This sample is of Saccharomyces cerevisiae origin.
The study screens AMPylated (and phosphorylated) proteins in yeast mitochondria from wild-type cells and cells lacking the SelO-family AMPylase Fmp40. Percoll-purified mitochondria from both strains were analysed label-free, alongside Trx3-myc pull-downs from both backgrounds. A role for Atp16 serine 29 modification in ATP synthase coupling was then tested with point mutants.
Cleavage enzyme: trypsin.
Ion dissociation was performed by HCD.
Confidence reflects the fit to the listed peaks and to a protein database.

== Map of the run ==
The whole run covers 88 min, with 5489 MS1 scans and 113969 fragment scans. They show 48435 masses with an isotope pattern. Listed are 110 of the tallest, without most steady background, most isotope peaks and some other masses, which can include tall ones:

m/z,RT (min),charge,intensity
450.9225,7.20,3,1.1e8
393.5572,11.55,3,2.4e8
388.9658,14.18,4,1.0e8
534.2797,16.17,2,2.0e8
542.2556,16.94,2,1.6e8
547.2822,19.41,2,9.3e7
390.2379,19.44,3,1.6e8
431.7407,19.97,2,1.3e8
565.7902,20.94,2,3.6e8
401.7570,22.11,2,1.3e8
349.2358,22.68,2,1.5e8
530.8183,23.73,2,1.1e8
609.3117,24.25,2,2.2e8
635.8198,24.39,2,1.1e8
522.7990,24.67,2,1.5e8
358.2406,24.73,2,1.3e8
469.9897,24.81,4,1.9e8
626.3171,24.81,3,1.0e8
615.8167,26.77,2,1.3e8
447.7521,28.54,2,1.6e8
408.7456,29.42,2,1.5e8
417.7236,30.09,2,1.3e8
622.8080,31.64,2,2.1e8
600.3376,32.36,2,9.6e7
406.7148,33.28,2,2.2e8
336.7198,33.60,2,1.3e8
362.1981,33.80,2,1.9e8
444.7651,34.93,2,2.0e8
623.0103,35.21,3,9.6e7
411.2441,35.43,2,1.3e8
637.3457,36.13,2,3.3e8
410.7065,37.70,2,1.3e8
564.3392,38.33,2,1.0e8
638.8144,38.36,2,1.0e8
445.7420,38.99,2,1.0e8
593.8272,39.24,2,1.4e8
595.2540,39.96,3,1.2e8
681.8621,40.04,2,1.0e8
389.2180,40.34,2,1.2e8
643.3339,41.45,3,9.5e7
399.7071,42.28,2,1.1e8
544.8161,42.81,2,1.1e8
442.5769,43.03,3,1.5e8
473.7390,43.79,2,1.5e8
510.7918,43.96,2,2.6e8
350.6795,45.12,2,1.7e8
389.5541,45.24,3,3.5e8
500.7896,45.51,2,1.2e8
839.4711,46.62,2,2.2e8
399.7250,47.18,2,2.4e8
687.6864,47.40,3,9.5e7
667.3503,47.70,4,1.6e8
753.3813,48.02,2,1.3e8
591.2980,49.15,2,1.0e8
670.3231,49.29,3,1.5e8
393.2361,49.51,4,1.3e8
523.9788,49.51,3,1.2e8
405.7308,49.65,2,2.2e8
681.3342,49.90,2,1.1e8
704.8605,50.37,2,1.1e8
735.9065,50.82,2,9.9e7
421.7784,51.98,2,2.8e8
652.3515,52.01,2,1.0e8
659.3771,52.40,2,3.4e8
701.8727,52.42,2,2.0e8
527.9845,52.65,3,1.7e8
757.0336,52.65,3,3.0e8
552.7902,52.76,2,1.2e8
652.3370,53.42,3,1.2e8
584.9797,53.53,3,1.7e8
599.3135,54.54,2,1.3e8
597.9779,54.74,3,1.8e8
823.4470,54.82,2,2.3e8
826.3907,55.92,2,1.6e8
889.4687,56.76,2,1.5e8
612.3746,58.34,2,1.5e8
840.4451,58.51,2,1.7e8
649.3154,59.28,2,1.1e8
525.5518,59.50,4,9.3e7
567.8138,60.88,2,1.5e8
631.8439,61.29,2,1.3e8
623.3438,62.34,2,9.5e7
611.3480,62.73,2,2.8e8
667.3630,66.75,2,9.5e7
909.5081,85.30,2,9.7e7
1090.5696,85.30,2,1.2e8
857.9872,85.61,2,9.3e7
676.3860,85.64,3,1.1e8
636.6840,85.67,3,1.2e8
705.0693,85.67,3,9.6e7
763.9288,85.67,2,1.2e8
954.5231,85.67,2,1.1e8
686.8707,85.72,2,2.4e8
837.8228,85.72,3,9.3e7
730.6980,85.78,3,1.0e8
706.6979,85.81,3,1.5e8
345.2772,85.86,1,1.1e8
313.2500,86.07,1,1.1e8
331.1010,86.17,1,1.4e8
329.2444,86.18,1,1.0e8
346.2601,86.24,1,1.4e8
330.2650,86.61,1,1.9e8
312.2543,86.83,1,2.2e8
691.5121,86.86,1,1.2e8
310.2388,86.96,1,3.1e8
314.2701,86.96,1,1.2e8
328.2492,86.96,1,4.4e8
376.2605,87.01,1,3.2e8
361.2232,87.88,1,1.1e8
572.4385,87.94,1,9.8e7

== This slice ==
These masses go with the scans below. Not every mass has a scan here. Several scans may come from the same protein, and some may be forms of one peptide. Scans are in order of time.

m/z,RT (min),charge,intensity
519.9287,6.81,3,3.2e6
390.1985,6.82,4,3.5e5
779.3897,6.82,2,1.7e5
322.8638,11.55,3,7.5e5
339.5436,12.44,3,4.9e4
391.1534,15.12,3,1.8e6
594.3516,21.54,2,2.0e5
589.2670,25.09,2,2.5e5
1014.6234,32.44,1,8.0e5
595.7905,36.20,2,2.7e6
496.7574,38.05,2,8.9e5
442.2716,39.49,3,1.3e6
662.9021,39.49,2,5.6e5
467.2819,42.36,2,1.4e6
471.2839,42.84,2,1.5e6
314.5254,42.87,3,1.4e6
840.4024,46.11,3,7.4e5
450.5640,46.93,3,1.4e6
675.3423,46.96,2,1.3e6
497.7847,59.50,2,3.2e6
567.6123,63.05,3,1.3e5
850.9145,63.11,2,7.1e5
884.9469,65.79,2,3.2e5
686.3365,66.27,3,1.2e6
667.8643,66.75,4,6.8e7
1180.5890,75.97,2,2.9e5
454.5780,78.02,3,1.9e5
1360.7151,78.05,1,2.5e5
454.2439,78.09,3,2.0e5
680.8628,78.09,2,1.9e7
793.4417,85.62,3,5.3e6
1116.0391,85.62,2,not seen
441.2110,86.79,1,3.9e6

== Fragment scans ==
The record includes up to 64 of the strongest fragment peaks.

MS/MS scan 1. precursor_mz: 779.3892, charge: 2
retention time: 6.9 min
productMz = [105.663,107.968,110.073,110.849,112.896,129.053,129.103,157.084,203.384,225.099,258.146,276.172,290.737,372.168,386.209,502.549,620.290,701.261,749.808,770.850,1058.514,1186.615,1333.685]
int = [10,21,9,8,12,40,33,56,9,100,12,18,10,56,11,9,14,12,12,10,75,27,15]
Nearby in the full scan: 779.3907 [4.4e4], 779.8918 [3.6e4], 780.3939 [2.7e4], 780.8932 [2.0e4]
Candidates, best first:
#1 SHFKPNNISEEQK	probable
Protein: LETM1 domain-containing protein YLH47, mitochondrial (YLH47, Q06493)
Matched peaks:
225.099  b2
1058.514  y9
372.168  b3
129.103  y1-H2O
1186.615  y10
276.172  FK internal
1333.685  y11
620.290  y5
258.146  y2-NH3
386.209  y3-H2O
110.073  Imm-H

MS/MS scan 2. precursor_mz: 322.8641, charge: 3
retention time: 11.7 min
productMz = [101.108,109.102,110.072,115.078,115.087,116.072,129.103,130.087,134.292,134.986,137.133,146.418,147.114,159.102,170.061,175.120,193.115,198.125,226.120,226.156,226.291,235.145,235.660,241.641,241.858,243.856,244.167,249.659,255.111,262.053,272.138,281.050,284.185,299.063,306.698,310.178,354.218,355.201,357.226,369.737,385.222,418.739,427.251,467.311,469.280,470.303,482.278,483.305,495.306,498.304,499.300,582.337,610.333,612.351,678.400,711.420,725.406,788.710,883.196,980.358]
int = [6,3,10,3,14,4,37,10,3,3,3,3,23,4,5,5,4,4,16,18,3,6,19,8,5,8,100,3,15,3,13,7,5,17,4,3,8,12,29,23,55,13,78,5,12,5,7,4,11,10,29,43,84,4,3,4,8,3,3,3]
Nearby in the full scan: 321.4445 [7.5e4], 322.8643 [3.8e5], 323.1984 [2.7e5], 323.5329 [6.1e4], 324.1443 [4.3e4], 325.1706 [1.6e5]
Candidates, best first:
#1 IDRIPQPK	secure
Protein: Translation initiation factor IF-2, mitochondrial (IFM1, P25038)
Matched peaks:
244.167  y2
427.251  y7(2+)
385.222  b3
129.103  y1-H2O
357.226  a3
147.114  y1
369.737  y6(2+)
226.156  y2-H2O
226.120  PQ internal
272.138  DR internal
418.739  y7-NH3(2+)
469.280  y4
355.201  y3-NH3
495.306  RIPQ internal
130.087  y1-NH3
498.304  b4
354.218  y3-H2O
482.278  DRIP internal
101.108  Imm-K
235.145  y4(2+)
198.125  PQ-CO internal
193.115  b3(2+)
249.659  b4(2+)

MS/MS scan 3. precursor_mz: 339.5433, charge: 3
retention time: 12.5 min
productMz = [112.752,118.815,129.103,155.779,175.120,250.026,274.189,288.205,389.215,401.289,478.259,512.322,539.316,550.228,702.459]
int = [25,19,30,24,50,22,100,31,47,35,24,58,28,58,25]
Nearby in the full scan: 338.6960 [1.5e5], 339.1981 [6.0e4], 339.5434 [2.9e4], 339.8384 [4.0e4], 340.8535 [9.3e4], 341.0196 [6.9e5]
Candidates, best first:
#1 KIVSTVDVR	probable
Protein: Translation initiation factor IF-2, mitochondrial (IFM1, P25038)
Matched peaks:
274.189  y2
175.120  y1
389.215  y3

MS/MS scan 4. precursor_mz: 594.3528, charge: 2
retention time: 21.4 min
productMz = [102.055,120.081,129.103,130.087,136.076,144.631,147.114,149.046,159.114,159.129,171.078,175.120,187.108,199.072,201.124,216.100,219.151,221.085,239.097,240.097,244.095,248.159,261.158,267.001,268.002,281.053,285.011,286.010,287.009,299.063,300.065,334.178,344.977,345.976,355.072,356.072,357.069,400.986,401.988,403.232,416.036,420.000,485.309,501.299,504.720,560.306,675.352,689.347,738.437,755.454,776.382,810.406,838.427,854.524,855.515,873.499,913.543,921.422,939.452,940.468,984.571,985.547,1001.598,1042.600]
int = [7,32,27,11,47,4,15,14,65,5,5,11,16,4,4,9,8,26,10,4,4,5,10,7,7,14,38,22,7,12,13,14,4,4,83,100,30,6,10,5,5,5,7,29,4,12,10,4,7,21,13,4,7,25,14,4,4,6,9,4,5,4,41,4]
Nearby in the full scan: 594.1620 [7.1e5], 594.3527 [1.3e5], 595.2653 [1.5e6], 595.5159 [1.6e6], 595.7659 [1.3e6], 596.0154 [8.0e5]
Candidates, best first:
#1 SVFVNRPLQK	secure
Protein: Alpha-ketoglutarate dehydrogenase subunit 4, mitochondrial (YMR31, P19955)
Matched peaks:
159.114  a2
1001.598  y8
120.081  Imm-F
501.299  y8(2+)
129.103  y1-H2O
854.524  y7
755.454  y6
187.108  b2
147.114  y1
334.178  b3
130.087  y1-NH3
485.309  y4
738.437  y6-NH3
984.571  y8-NH3

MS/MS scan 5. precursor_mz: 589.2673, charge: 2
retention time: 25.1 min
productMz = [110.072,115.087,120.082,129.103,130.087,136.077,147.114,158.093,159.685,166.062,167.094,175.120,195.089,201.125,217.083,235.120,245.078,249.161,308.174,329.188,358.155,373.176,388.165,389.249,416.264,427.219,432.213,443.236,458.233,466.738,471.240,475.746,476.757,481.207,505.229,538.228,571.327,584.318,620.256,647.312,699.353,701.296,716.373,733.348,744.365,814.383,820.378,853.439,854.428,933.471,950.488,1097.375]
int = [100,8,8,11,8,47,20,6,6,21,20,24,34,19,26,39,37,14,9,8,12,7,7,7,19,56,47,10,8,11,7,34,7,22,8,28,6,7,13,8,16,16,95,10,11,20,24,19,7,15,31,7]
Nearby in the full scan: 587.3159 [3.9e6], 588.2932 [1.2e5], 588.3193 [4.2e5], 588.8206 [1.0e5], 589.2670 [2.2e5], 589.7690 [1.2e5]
Candidates, best first:
#1 DELSLDDQDK	secure
Protein: LETM1 domain-containing protein YLH47, mitochondrial (YLH47, Q06493)
Matched peaks:
245.078  b2
217.083  a2
820.378  y7
147.114  y1
933.471  y8
620.256  y5
129.103  y1-H2O
733.348  y6
458.233  y8-H2O(2+)
505.229  y4
130.087  y1-NH3
373.176  y3-NH3

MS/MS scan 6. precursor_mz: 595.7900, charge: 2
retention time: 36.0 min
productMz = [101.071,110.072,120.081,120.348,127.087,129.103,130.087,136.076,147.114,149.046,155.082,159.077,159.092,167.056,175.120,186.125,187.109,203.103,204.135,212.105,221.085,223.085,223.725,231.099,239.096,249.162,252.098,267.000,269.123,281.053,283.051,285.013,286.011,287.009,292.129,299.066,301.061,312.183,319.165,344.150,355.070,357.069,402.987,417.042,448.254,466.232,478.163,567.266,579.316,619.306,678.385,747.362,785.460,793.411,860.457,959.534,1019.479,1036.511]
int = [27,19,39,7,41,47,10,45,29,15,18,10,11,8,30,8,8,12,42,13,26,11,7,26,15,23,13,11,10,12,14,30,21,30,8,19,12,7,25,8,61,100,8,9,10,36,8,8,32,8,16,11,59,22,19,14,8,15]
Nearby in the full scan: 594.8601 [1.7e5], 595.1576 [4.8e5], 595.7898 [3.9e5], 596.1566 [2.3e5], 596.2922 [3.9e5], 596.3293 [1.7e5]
Candidates, best first:
#1 GPNEDVIFDGK	secure
Protein: Translation initiation factor IF-2, mitochondrial (IFM1, P25038)
Matched peaks:
129.103  y1-H2O
204.135  y2
127.087  a2
120.081  Imm-F
466.232  y4
579.316  y5
147.114  y1
319.165  y3
793.411  y7
155.082  b2
678.385  y6
252.098  b3-NH3
130.087  y1-NH3
269.123  b3
1019.479  y9-NH3
344.150  EDV internal
187.109  y2-NH3
186.125  y2-H2O

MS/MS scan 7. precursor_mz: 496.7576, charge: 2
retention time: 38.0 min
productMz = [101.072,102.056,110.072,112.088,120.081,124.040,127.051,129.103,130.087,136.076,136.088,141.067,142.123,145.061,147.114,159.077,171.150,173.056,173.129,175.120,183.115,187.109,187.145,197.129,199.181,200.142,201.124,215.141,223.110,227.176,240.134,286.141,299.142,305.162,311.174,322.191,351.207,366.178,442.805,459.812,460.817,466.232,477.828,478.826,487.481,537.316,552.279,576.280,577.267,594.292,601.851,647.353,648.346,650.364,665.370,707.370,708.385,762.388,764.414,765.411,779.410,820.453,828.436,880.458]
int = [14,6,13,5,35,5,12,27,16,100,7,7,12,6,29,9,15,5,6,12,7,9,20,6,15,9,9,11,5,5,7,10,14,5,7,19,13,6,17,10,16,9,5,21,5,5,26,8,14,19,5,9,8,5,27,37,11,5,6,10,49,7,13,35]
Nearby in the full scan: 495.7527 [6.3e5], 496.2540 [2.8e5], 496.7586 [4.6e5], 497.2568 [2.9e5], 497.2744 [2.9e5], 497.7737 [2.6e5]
Candidates, best first:
#1 GDIIQDGFK	secure
Protein: Putative lipoate-protein ligase A (AIM22, P47051)
Matched peaks:
707.370  y6
120.081  Imm-F
147.114  y1
129.103  y1-H2O
594.292  y5
130.087  y1-NH3
577.267  y5-NH3
101.072  Imm-Q
351.207  y3
286.141  b3
466.232  y4
576.280  y5-H2O
820.453  y7
145.061  a2
173.056  b2

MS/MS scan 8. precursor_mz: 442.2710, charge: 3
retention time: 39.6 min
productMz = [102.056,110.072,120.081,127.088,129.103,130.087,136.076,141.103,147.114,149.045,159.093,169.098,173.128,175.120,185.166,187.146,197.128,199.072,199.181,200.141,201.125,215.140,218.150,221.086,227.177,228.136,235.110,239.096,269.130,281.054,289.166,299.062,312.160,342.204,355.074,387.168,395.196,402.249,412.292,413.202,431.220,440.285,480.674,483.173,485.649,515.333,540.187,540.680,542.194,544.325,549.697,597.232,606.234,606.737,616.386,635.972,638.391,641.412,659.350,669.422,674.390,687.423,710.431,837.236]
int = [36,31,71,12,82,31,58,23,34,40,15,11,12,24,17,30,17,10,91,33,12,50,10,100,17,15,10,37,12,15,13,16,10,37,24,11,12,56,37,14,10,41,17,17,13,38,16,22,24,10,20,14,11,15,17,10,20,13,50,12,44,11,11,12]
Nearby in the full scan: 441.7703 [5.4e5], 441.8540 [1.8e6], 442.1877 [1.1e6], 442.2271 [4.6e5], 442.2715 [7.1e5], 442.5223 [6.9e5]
Candidates, best first:
#1 KGILPEATIINR	secure
Protein: ATPase expression protein 1, mitochondrial (AEP1, P32493)
Matched peaks:
402.249  y3
515.333  y4
412.292  b4
102.056  Imm-E
175.120  y1
141.103  b3-H2O(2+)
638.391  b6
616.386  y5
289.166  y2
669.422  y6-H2O
687.423  y6
169.098  b2-NH3

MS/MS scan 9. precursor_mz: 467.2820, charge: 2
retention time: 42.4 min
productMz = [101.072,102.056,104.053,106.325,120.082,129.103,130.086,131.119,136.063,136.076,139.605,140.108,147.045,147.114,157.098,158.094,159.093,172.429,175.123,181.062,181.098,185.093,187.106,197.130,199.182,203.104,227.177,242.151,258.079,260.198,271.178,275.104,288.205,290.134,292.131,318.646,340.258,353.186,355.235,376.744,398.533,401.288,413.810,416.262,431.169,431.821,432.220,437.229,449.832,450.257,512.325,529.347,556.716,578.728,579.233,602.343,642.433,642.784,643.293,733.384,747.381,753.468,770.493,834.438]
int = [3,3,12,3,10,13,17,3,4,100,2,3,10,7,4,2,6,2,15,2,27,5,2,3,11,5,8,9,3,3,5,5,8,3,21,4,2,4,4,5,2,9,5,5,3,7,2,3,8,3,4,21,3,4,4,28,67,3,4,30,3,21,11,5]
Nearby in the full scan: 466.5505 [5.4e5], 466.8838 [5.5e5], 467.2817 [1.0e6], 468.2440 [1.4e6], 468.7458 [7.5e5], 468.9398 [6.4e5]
Candidates, best first:
#1 YQLQIIR	secure
Protein: ATPase expression protein 1, mitochondrial (AEP1, P32493)
Matched peaks:
136.076  Imm-Y
642.433  y5
529.347  y4
753.468  y6-NH3
292.131  b2
770.493  y6
199.182  II-CO internal
401.288  y3
242.151  QL internal
288.205  y2
227.177  II internal
275.104  b2-NH3
271.178  y2-NH3
512.325  y4-NH3
355.235  LQI internal
101.072  Imm-Q
158.094  y1-NH3
Likely co-fragmented peptide: TTMWQIR (2+), giving b2 203.104, y3 416.262, y4 602.343, y5 733.384, y6 834.438

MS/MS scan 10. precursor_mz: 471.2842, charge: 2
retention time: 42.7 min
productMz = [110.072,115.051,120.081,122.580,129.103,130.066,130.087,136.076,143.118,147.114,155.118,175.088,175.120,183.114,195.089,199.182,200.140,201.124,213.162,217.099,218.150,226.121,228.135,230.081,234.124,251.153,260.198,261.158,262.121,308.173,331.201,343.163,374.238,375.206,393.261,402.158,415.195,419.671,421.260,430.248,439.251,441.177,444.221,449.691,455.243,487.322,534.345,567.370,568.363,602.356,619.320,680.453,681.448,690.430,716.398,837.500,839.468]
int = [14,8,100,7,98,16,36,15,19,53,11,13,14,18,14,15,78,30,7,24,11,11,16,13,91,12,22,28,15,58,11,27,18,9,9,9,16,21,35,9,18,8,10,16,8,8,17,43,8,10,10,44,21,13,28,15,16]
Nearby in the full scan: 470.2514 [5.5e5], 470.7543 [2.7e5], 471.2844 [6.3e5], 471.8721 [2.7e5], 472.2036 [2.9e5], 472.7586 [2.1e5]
Candidates, best first:
#1 NFLGHLIK	probable
Protein: ATPase expression protein 1, mitochondrial (AEP1, P32493)
Matched peaks:
120.081  Imm-F
129.103  y1-H2O
234.124  a2
308.173  LGH internal
147.114  y1
680.453  y6
567.370  y5
130.087  y1-NH3
421.260  LGHL internal
260.198  y2
415.195  b4-NH3
262.121  b2
110.072  Imm-H
375.206  b3
455.243  FLGH internal

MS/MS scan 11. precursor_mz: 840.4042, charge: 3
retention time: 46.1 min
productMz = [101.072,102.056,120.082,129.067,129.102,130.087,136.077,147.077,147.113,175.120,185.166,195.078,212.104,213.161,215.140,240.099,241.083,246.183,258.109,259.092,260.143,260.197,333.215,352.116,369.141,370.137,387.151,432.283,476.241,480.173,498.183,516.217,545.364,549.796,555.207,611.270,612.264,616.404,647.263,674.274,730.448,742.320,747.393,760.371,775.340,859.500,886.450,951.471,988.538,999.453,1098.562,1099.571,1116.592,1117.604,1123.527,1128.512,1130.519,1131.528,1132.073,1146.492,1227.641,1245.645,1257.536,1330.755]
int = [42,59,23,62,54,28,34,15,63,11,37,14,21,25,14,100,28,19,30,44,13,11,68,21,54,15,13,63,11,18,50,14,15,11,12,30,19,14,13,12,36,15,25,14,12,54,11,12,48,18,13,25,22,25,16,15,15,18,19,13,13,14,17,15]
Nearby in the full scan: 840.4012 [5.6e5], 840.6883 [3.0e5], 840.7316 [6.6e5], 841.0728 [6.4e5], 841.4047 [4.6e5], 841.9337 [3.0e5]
Candidates, best first:
#1 EQEEIMKEEEQQEENAIVSVK	secure
Protein: LETM1 domain-containing protein YLH47, mitochondrial (YLH47, Q06493)
Matched peaks:
240.099  b2-H2O
333.215  y3
147.113  y1
432.283  y4
102.056  a1
369.141  b3-H2O
129.102  y1-H2O
859.500  y8
498.183  b4-H2O
988.538  y9
259.092  EE internal
101.072  Imm-Q
185.166  IV-CO internal
730.448  y7
258.109  b2
611.270  b5-H2O
130.087  y1-NH3
241.083  b2-NH3
1099.571  y10-NH3
1117.604  y10 isotope
213.161  IV internal
1116.592  y10
246.183  y2
999.453  b8-H2O
1257.536  b10-H2O
545.364  y5
742.320  b6-H2O
1128.512  b19-H2O(2+)
616.404  y6
1146.492  b9
260.143  MK internal
1227.641  y11-NH3
387.151  b3
549.796  y10-H2O(2+)

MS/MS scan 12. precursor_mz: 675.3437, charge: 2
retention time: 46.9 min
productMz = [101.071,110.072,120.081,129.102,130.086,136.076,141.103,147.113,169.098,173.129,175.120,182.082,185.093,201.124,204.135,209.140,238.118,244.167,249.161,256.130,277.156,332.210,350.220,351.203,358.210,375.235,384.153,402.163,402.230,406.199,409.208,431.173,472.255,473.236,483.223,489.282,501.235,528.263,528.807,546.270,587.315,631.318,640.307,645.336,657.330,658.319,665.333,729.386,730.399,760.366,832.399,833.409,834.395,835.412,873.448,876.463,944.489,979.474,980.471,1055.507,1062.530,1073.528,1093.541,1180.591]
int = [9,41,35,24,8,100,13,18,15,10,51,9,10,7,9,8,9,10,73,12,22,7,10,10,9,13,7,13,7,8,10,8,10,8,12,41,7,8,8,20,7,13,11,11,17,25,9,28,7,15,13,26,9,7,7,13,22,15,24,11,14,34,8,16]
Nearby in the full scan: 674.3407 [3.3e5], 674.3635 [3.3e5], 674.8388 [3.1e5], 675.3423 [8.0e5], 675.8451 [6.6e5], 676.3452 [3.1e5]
Candidates, best first:
#1 YLEAIDVHFDK	secure
Protein: ATPase expression protein 1, mitochondrial (AEP1, P32493)
Matched peaks:
136.076  Imm-Y
249.161  a2
110.072  Imm-H
120.081  Imm-F
1073.528  y9
129.102  y1-H2O
277.156  b2
944.489  y8
546.270  y4
147.113  y1
760.366  y6
1055.507  y9-H2O
645.336  y5
409.208  y3
528.263  y4-H2O
406.199  b3
130.086  y1-NH3
873.448  y7

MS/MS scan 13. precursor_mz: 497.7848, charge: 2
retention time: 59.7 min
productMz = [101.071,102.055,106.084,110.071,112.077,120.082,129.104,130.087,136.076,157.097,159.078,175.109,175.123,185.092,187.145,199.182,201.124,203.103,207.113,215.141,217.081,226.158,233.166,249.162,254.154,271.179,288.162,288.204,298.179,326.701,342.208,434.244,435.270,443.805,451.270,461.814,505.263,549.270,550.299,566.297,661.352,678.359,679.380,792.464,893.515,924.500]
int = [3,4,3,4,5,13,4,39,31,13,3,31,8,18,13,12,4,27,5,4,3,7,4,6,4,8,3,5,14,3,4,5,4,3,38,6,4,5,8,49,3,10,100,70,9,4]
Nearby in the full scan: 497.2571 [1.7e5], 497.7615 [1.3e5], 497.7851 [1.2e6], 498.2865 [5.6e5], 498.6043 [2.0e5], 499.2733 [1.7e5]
Candidates, best first:
#1 TTIIDYLR	secure
Protein: Translation initiation factor IF-2, mitochondrial (IFM1, P25038)
Matched peaks:
679.380  y5
792.464  y6
566.297  y4
451.270  y3
175.109  a2
136.076  Imm-Y
203.103  b2
185.092  b2-H2O
298.179  b3-H2O
187.145  TI-CO internal
893.515  y7
271.179  y2-NH3
288.204  y2
549.270  y4-NH3
434.244  y3-NH3
215.141  TI internal

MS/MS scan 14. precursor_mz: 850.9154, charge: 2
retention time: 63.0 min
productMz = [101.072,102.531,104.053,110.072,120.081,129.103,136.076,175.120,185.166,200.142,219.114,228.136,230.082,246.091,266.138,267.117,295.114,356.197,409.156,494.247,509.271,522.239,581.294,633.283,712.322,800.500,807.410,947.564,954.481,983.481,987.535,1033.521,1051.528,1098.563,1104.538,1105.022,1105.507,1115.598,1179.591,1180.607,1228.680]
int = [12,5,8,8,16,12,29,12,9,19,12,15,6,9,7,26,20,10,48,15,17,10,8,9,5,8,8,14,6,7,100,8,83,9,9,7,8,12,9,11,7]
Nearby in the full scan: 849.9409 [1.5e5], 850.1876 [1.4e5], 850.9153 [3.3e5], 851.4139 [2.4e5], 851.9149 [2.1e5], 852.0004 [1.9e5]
Candidates, best first:
#1 YMNLQPFGTDVM[+15.9949]LR	secure
Protein: LETM1 domain-containing protein YLH47, mitochondrial (YLH47, Q06493)
Matched peaks:
987.535  y9-CH4SO
1051.528  y9
409.156  b3
136.076  Imm-Y
267.117  a2
295.114  b2
200.142  NL-CO internal
120.081  Imm-F
494.247  a4
228.136  NL internal
1115.598  y10-CH4SO
175.120  y1
101.072  Imm-Q
522.239  b4
356.197  NLQ internal
633.283  b5-NH3
246.091  MN internal
1179.591  y10
581.294  y10-H2O(2+)
807.410  y7
104.053  Imm-M
1033.521  y9-H2O
1228.680  y11-CH4SO
954.481  y8

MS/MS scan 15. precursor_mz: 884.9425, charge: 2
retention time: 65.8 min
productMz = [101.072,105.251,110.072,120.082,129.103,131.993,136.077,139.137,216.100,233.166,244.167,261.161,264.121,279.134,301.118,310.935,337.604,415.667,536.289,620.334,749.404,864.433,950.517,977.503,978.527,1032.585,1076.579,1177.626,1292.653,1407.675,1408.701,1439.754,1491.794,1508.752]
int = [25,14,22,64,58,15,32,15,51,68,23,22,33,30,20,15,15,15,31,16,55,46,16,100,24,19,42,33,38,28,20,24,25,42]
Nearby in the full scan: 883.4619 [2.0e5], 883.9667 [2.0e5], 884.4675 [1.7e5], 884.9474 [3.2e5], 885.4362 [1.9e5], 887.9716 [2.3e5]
Candidates, best first:
#1 LFTDDTVLDNVTRPY	secure
Protein: LETM1 domain-containing protein YLH47, mitochondrial (YLH47, Q06493)
Matched peaks:
977.503  y8
233.166  a2
120.082  Imm-F
749.404  y6
864.433  y7
1076.579  y9
1508.752  y13
1292.653  y11
1177.626  y10
136.077  Imm-Y
536.289  y4
279.134  y2
1407.675  y12
261.161  b2

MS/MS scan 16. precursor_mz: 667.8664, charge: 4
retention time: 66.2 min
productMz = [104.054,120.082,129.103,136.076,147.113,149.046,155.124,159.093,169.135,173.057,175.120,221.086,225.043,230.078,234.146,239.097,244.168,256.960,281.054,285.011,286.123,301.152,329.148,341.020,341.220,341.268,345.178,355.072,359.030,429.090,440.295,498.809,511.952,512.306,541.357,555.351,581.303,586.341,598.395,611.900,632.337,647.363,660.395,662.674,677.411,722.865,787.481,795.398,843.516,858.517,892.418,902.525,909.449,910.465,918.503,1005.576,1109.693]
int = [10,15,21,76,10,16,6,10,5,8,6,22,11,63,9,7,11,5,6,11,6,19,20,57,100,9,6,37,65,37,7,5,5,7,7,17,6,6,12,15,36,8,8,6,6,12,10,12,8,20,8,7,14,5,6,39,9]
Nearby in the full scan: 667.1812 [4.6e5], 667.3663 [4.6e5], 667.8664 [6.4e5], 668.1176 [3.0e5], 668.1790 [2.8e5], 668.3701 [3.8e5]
Candidates, best first:
#1 LKDKIPSTLLIMATAYNYGNVQSK	probable
Protein: LETM1 domain-containing protein YLH47, mitochondrial (YLH47, Q06493)
Matched peaks:
136.076  Imm-Y
632.337  y6
129.103  y1-H2O
555.351  b10(2+)
611.900  b11(2+)
909.449  y8
795.398  y7
598.395  b5
104.054  Imm-M
147.113  y1
1109.693  b10
234.146  y2
892.418  y8-NH3
512.306  PSTLL internal
677.411  b12(2+)
345.178  y3-NH3
498.809  b9(2+)
Likely co-fragmented peptide: DGGVFATFVVPPK (2+), giving b2 173.057, b3 230.078, y2 244.168, b4 329.148, y3 341.220, y9 1005.576

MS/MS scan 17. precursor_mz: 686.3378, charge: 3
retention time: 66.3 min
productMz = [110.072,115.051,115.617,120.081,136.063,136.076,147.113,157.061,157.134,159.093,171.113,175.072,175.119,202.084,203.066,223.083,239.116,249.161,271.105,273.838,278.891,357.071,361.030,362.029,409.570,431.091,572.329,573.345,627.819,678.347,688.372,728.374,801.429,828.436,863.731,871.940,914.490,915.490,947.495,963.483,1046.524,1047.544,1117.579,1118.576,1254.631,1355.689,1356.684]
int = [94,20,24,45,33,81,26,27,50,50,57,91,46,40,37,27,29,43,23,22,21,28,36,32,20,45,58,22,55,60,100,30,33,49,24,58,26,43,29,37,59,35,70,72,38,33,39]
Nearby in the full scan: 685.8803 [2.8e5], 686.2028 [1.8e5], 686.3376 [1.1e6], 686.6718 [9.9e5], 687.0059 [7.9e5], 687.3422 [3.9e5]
Candidates, best first: not identified

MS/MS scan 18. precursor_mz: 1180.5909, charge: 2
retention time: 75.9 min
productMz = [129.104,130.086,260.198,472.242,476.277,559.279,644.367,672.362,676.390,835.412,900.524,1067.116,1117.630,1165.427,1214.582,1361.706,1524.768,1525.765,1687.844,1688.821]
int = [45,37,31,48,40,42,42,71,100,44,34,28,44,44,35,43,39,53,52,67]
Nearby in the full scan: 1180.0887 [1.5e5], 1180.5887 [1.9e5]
Candidates, best first:
#1 KDDLSIYYEDAEQLSLSELK isolated at M+1	probable
Protein: LETM1 domain-containing protein YLH47, mitochondrial (YLH47, Q06493)
Matched peaks:
676.390  y6
672.362  b6
1525.765  y13 isotope
1687.844  y14
472.242  b4
129.104  y1-H2O
1117.630  y10
835.412  b7
1361.706  y12
644.367  a6
559.279  b5
476.277  y4
1524.768  y13
130.086  y1-NH3
900.524  y8-NH3
260.198  y2

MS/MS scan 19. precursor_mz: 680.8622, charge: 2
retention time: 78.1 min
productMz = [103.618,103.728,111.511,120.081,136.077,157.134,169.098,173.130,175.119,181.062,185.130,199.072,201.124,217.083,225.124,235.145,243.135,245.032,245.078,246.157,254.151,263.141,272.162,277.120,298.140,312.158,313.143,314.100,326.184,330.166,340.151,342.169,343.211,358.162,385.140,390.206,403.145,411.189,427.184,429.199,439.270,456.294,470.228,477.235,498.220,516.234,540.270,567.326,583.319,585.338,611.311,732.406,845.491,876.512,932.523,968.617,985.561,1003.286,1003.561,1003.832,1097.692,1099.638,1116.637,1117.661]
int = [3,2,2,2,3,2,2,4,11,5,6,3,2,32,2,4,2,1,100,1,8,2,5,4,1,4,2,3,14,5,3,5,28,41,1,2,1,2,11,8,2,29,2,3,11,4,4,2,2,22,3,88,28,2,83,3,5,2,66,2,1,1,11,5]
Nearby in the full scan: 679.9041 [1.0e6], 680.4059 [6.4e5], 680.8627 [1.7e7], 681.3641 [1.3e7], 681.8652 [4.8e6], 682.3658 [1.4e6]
Candidates, best first:
#1 DELASIFELPAR	secure
Protein: Alpha-ketoglutarate dehydrogenase subunit 4, mitochondrial (YMR31, P19955)
Matched peaks:
245.078  b2
732.406  y6
932.523  y8
1003.561  y9
358.162  b3
217.083  a2
456.294  y4
845.491  y7
343.211  y3
585.338  y5
326.184  y3-NH3
498.220  b5-H2O
175.119  y1
1116.637  y10
254.151  LAS-H2O internal
429.199  b4
185.130  LA internal
272.162  LAS internal
330.166  a3
516.234  b5
173.130  SI-CO internal
277.120  FE internal
611.311  b6-H2O
340.151  b3-H2O
477.235  SIFE internal
120.081  Imm-F
390.206  IFE internal
439.270  y4-NH3
157.134  LA-CO internal
169.098  PA internal
567.326  y5-H2O
225.124  EL-H2O internal
201.124  SI internal
411.189  b4-H2O
243.135  EL internal
246.157  y2

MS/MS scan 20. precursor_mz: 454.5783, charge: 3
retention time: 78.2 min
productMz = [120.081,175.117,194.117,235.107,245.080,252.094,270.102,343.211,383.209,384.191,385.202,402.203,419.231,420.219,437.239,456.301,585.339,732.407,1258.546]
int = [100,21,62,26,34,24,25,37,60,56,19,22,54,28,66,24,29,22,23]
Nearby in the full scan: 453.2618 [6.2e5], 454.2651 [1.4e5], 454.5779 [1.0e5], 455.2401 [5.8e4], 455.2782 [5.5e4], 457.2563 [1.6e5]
Candidates, best first:
#1 DELASIFELPAR isolated at M+1	secure
Protein: Alpha-ketoglutarate dehydrogenase subunit 4, mitochondrial (YMR31, P19955)
Matched peaks:
120.081  Imm-F
419.231  ASIF internal
343.211  y3
245.080  b2
585.339  y5
456.301  y4
732.407  y6
175.117  y1

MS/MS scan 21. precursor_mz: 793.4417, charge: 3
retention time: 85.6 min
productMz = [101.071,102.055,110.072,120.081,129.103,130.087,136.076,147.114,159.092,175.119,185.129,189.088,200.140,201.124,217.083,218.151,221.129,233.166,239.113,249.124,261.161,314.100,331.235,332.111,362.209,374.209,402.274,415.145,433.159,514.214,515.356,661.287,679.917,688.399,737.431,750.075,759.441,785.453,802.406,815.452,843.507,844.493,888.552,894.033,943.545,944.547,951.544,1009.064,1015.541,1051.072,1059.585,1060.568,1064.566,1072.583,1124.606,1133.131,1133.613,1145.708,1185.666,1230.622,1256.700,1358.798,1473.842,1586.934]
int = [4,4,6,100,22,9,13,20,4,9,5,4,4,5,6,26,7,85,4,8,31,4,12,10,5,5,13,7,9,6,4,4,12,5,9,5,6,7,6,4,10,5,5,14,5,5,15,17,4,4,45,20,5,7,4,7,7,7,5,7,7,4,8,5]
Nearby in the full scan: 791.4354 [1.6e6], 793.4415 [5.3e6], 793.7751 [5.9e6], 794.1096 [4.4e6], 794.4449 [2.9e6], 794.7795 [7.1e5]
Against scan 15, this peptide measures about 609.43 Da heavier. The peaks in common include scan 15's b2. Shifted by that mass: scan 15's y2 to 888.552 (y8 here), y4 to 1145.708 (y10 here), y7 to 1473.842 (y13 here), y8 to 1586.934 (y14 here).
Candidates, best first:
#1 LFTDDTVLDNVTRPYLIALAK	secure
Protein: LETM1 domain-containing protein YLH47, mitochondrial (YLH47, Q06493)
Matched peaks:
120.081  Imm-F
233.166  a2
1059.585  y19(2+)
261.161  b2
218.151  y2
129.103  y1-H2O
147.114  y1
1009.064  y18(2+)
951.544  y17(2+)
894.033  y16(2+)
136.076  Imm-Y
402.274  y4
331.235  y3
679.917  y12(2+)
332.111  TDD internal
843.507  y15(2+)
433.159  TDDT internal
130.087  y1-NH3
737.431  y13(2+)
249.124  FT internal
1473.842  y13
785.453  y14-NH3(2+)
221.129  FT-CO internal
1072.583  b19-NH3(2+)
1133.131  y20(2+)
1145.708  y10
217.083  TD internal
1586.934  y14
888.552  y8
201.124  y2-NH3
362.209  b3
185.129  IA internal
374.209  PYL internal
1051.072  y19-NH3(2+)
189.088  TD-CO internal
200.140  y2-H2O
1124.606  y20-NH3(2+)
314.100  TDD-H2O internal
515.356  y5
1015.541  b18-H2O(2+)

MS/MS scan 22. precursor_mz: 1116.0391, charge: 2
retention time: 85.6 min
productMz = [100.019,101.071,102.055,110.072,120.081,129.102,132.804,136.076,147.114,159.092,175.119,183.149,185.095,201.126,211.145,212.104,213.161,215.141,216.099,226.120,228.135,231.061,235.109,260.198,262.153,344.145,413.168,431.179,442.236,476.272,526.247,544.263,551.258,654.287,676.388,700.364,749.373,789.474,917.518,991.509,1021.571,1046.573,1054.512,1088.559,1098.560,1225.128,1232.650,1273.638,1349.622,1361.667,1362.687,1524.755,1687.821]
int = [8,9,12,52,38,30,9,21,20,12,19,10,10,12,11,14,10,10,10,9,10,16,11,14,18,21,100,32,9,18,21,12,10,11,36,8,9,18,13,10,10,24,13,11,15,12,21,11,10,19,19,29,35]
Candidates, best first:
#1 DDLSIYYEDAEQLSLSELK	secure
Protein: LETM1 domain-containing protein YLH47, mitochondrial (YLH47, Q06493)
Matched peaks:
413.168  b4-H2O
676.388  y6
1687.821  y14
431.179  b4
129.102  y1-H2O
1524.755  y13
1046.573  y9
526.247  b5-H2O
344.145  b3
1232.650  y11
136.076  Imm-Y
147.114  y1
1361.667  y12
476.272  y4
789.474  y7
231.061  b2
260.198  y2
917.518  y8
201.126  LS internal
102.055  Imm-E
544.263  b5
101.071  Imm-Q

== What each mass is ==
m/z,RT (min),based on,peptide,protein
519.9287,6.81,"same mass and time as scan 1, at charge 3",SHFKPNNISEEQK,YLH47
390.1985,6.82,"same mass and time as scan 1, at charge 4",SHFKPNNISEEQK,YLH47
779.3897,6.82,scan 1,SHFKPNNISEEQK,YLH47
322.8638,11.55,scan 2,IDRIPQPK,IFM1
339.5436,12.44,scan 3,KIVSTVDVR,IFM1
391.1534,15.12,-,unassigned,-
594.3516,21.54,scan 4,SVFVNRPLQK,YMR31
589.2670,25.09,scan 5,DELSLDDQDK,YLH47
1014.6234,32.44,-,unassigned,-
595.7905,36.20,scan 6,GPNEDVIFDGK,IFM1
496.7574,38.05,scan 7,GDIIQDGFK,AIM22
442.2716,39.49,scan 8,KGILPEATIINR,AEP1
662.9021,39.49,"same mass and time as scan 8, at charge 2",KGILPEATIINR,AEP1
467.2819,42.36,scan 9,YQLQIIR,AEP1
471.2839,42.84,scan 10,NFLGHLIK,AEP1
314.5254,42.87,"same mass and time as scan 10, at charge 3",NFLGHLIK,AEP1
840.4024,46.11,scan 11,EQEEIMKEEEQQEENAIVSVK,YLH47
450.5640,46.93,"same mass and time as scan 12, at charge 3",YLEAIDVHFDK,AEP1
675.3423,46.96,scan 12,YLEAIDVHFDK,AEP1
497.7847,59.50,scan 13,TTIIDYLR,IFM1
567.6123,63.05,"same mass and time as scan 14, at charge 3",YMNLQPFGTDVM[+15.9949]LR,YLH47
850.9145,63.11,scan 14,YMNLQPFGTDVM[+15.9949]LR,YLH47
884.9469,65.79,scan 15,LFTDDTVLDNVTRPY,YLH47
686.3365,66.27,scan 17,unassigned,-
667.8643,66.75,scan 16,LKDKIPSTLLIMATAYNYGNVQSK,YLH47
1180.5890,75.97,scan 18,KDDLSIYYEDAEQLSLSELK isolated at M+1,YLH47
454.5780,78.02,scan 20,DELASIFELPAR isolated at M+1,YMR31
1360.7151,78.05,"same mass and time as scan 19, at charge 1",DELASIFELPAR,YMR31
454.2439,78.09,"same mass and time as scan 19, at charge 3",DELASIFELPAR,YMR31
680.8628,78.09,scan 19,DELASIFELPAR,YMR31
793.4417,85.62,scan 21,LFTDDTVLDNVTRPYLIALAK,YLH47
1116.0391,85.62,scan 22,DDLSIYYEDAEQLSLSELK,YLH47
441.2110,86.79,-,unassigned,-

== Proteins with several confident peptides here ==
- Scans 1, 5, 11, 14, 15, 16, 18, 21 and 22: 9 peptides of LETM1 domain-containing protein YLH47, mitochondrial (YLH47, Q06493). These scans cover residues 197-209, 237-271, 283-302, 332-355 and 398-428 of its 454 residues.
- Scans 2, 3, 6 and 13: 4 peptides of Translation initiation factor IF-2, mitochondrial (IFM1, P25038). These scans cover residues 159-166, 256-263, 574-582 and 617-627 of its 676 residues.
- Scans 4, 19 and 20: 2 peptides of Alpha-ketoglutarate dehydrogenase subunit 4, mitochondrial (YMR31, P19955). These scans cover residues 82-103 of its 123 residues.
- Scans 8, 9, 10 and 12: 4 peptides of ATPase expression protein 1, mitochondrial (AEP1, P32493). These scans cover residues 304-334 and 470-476 of its 518 residues.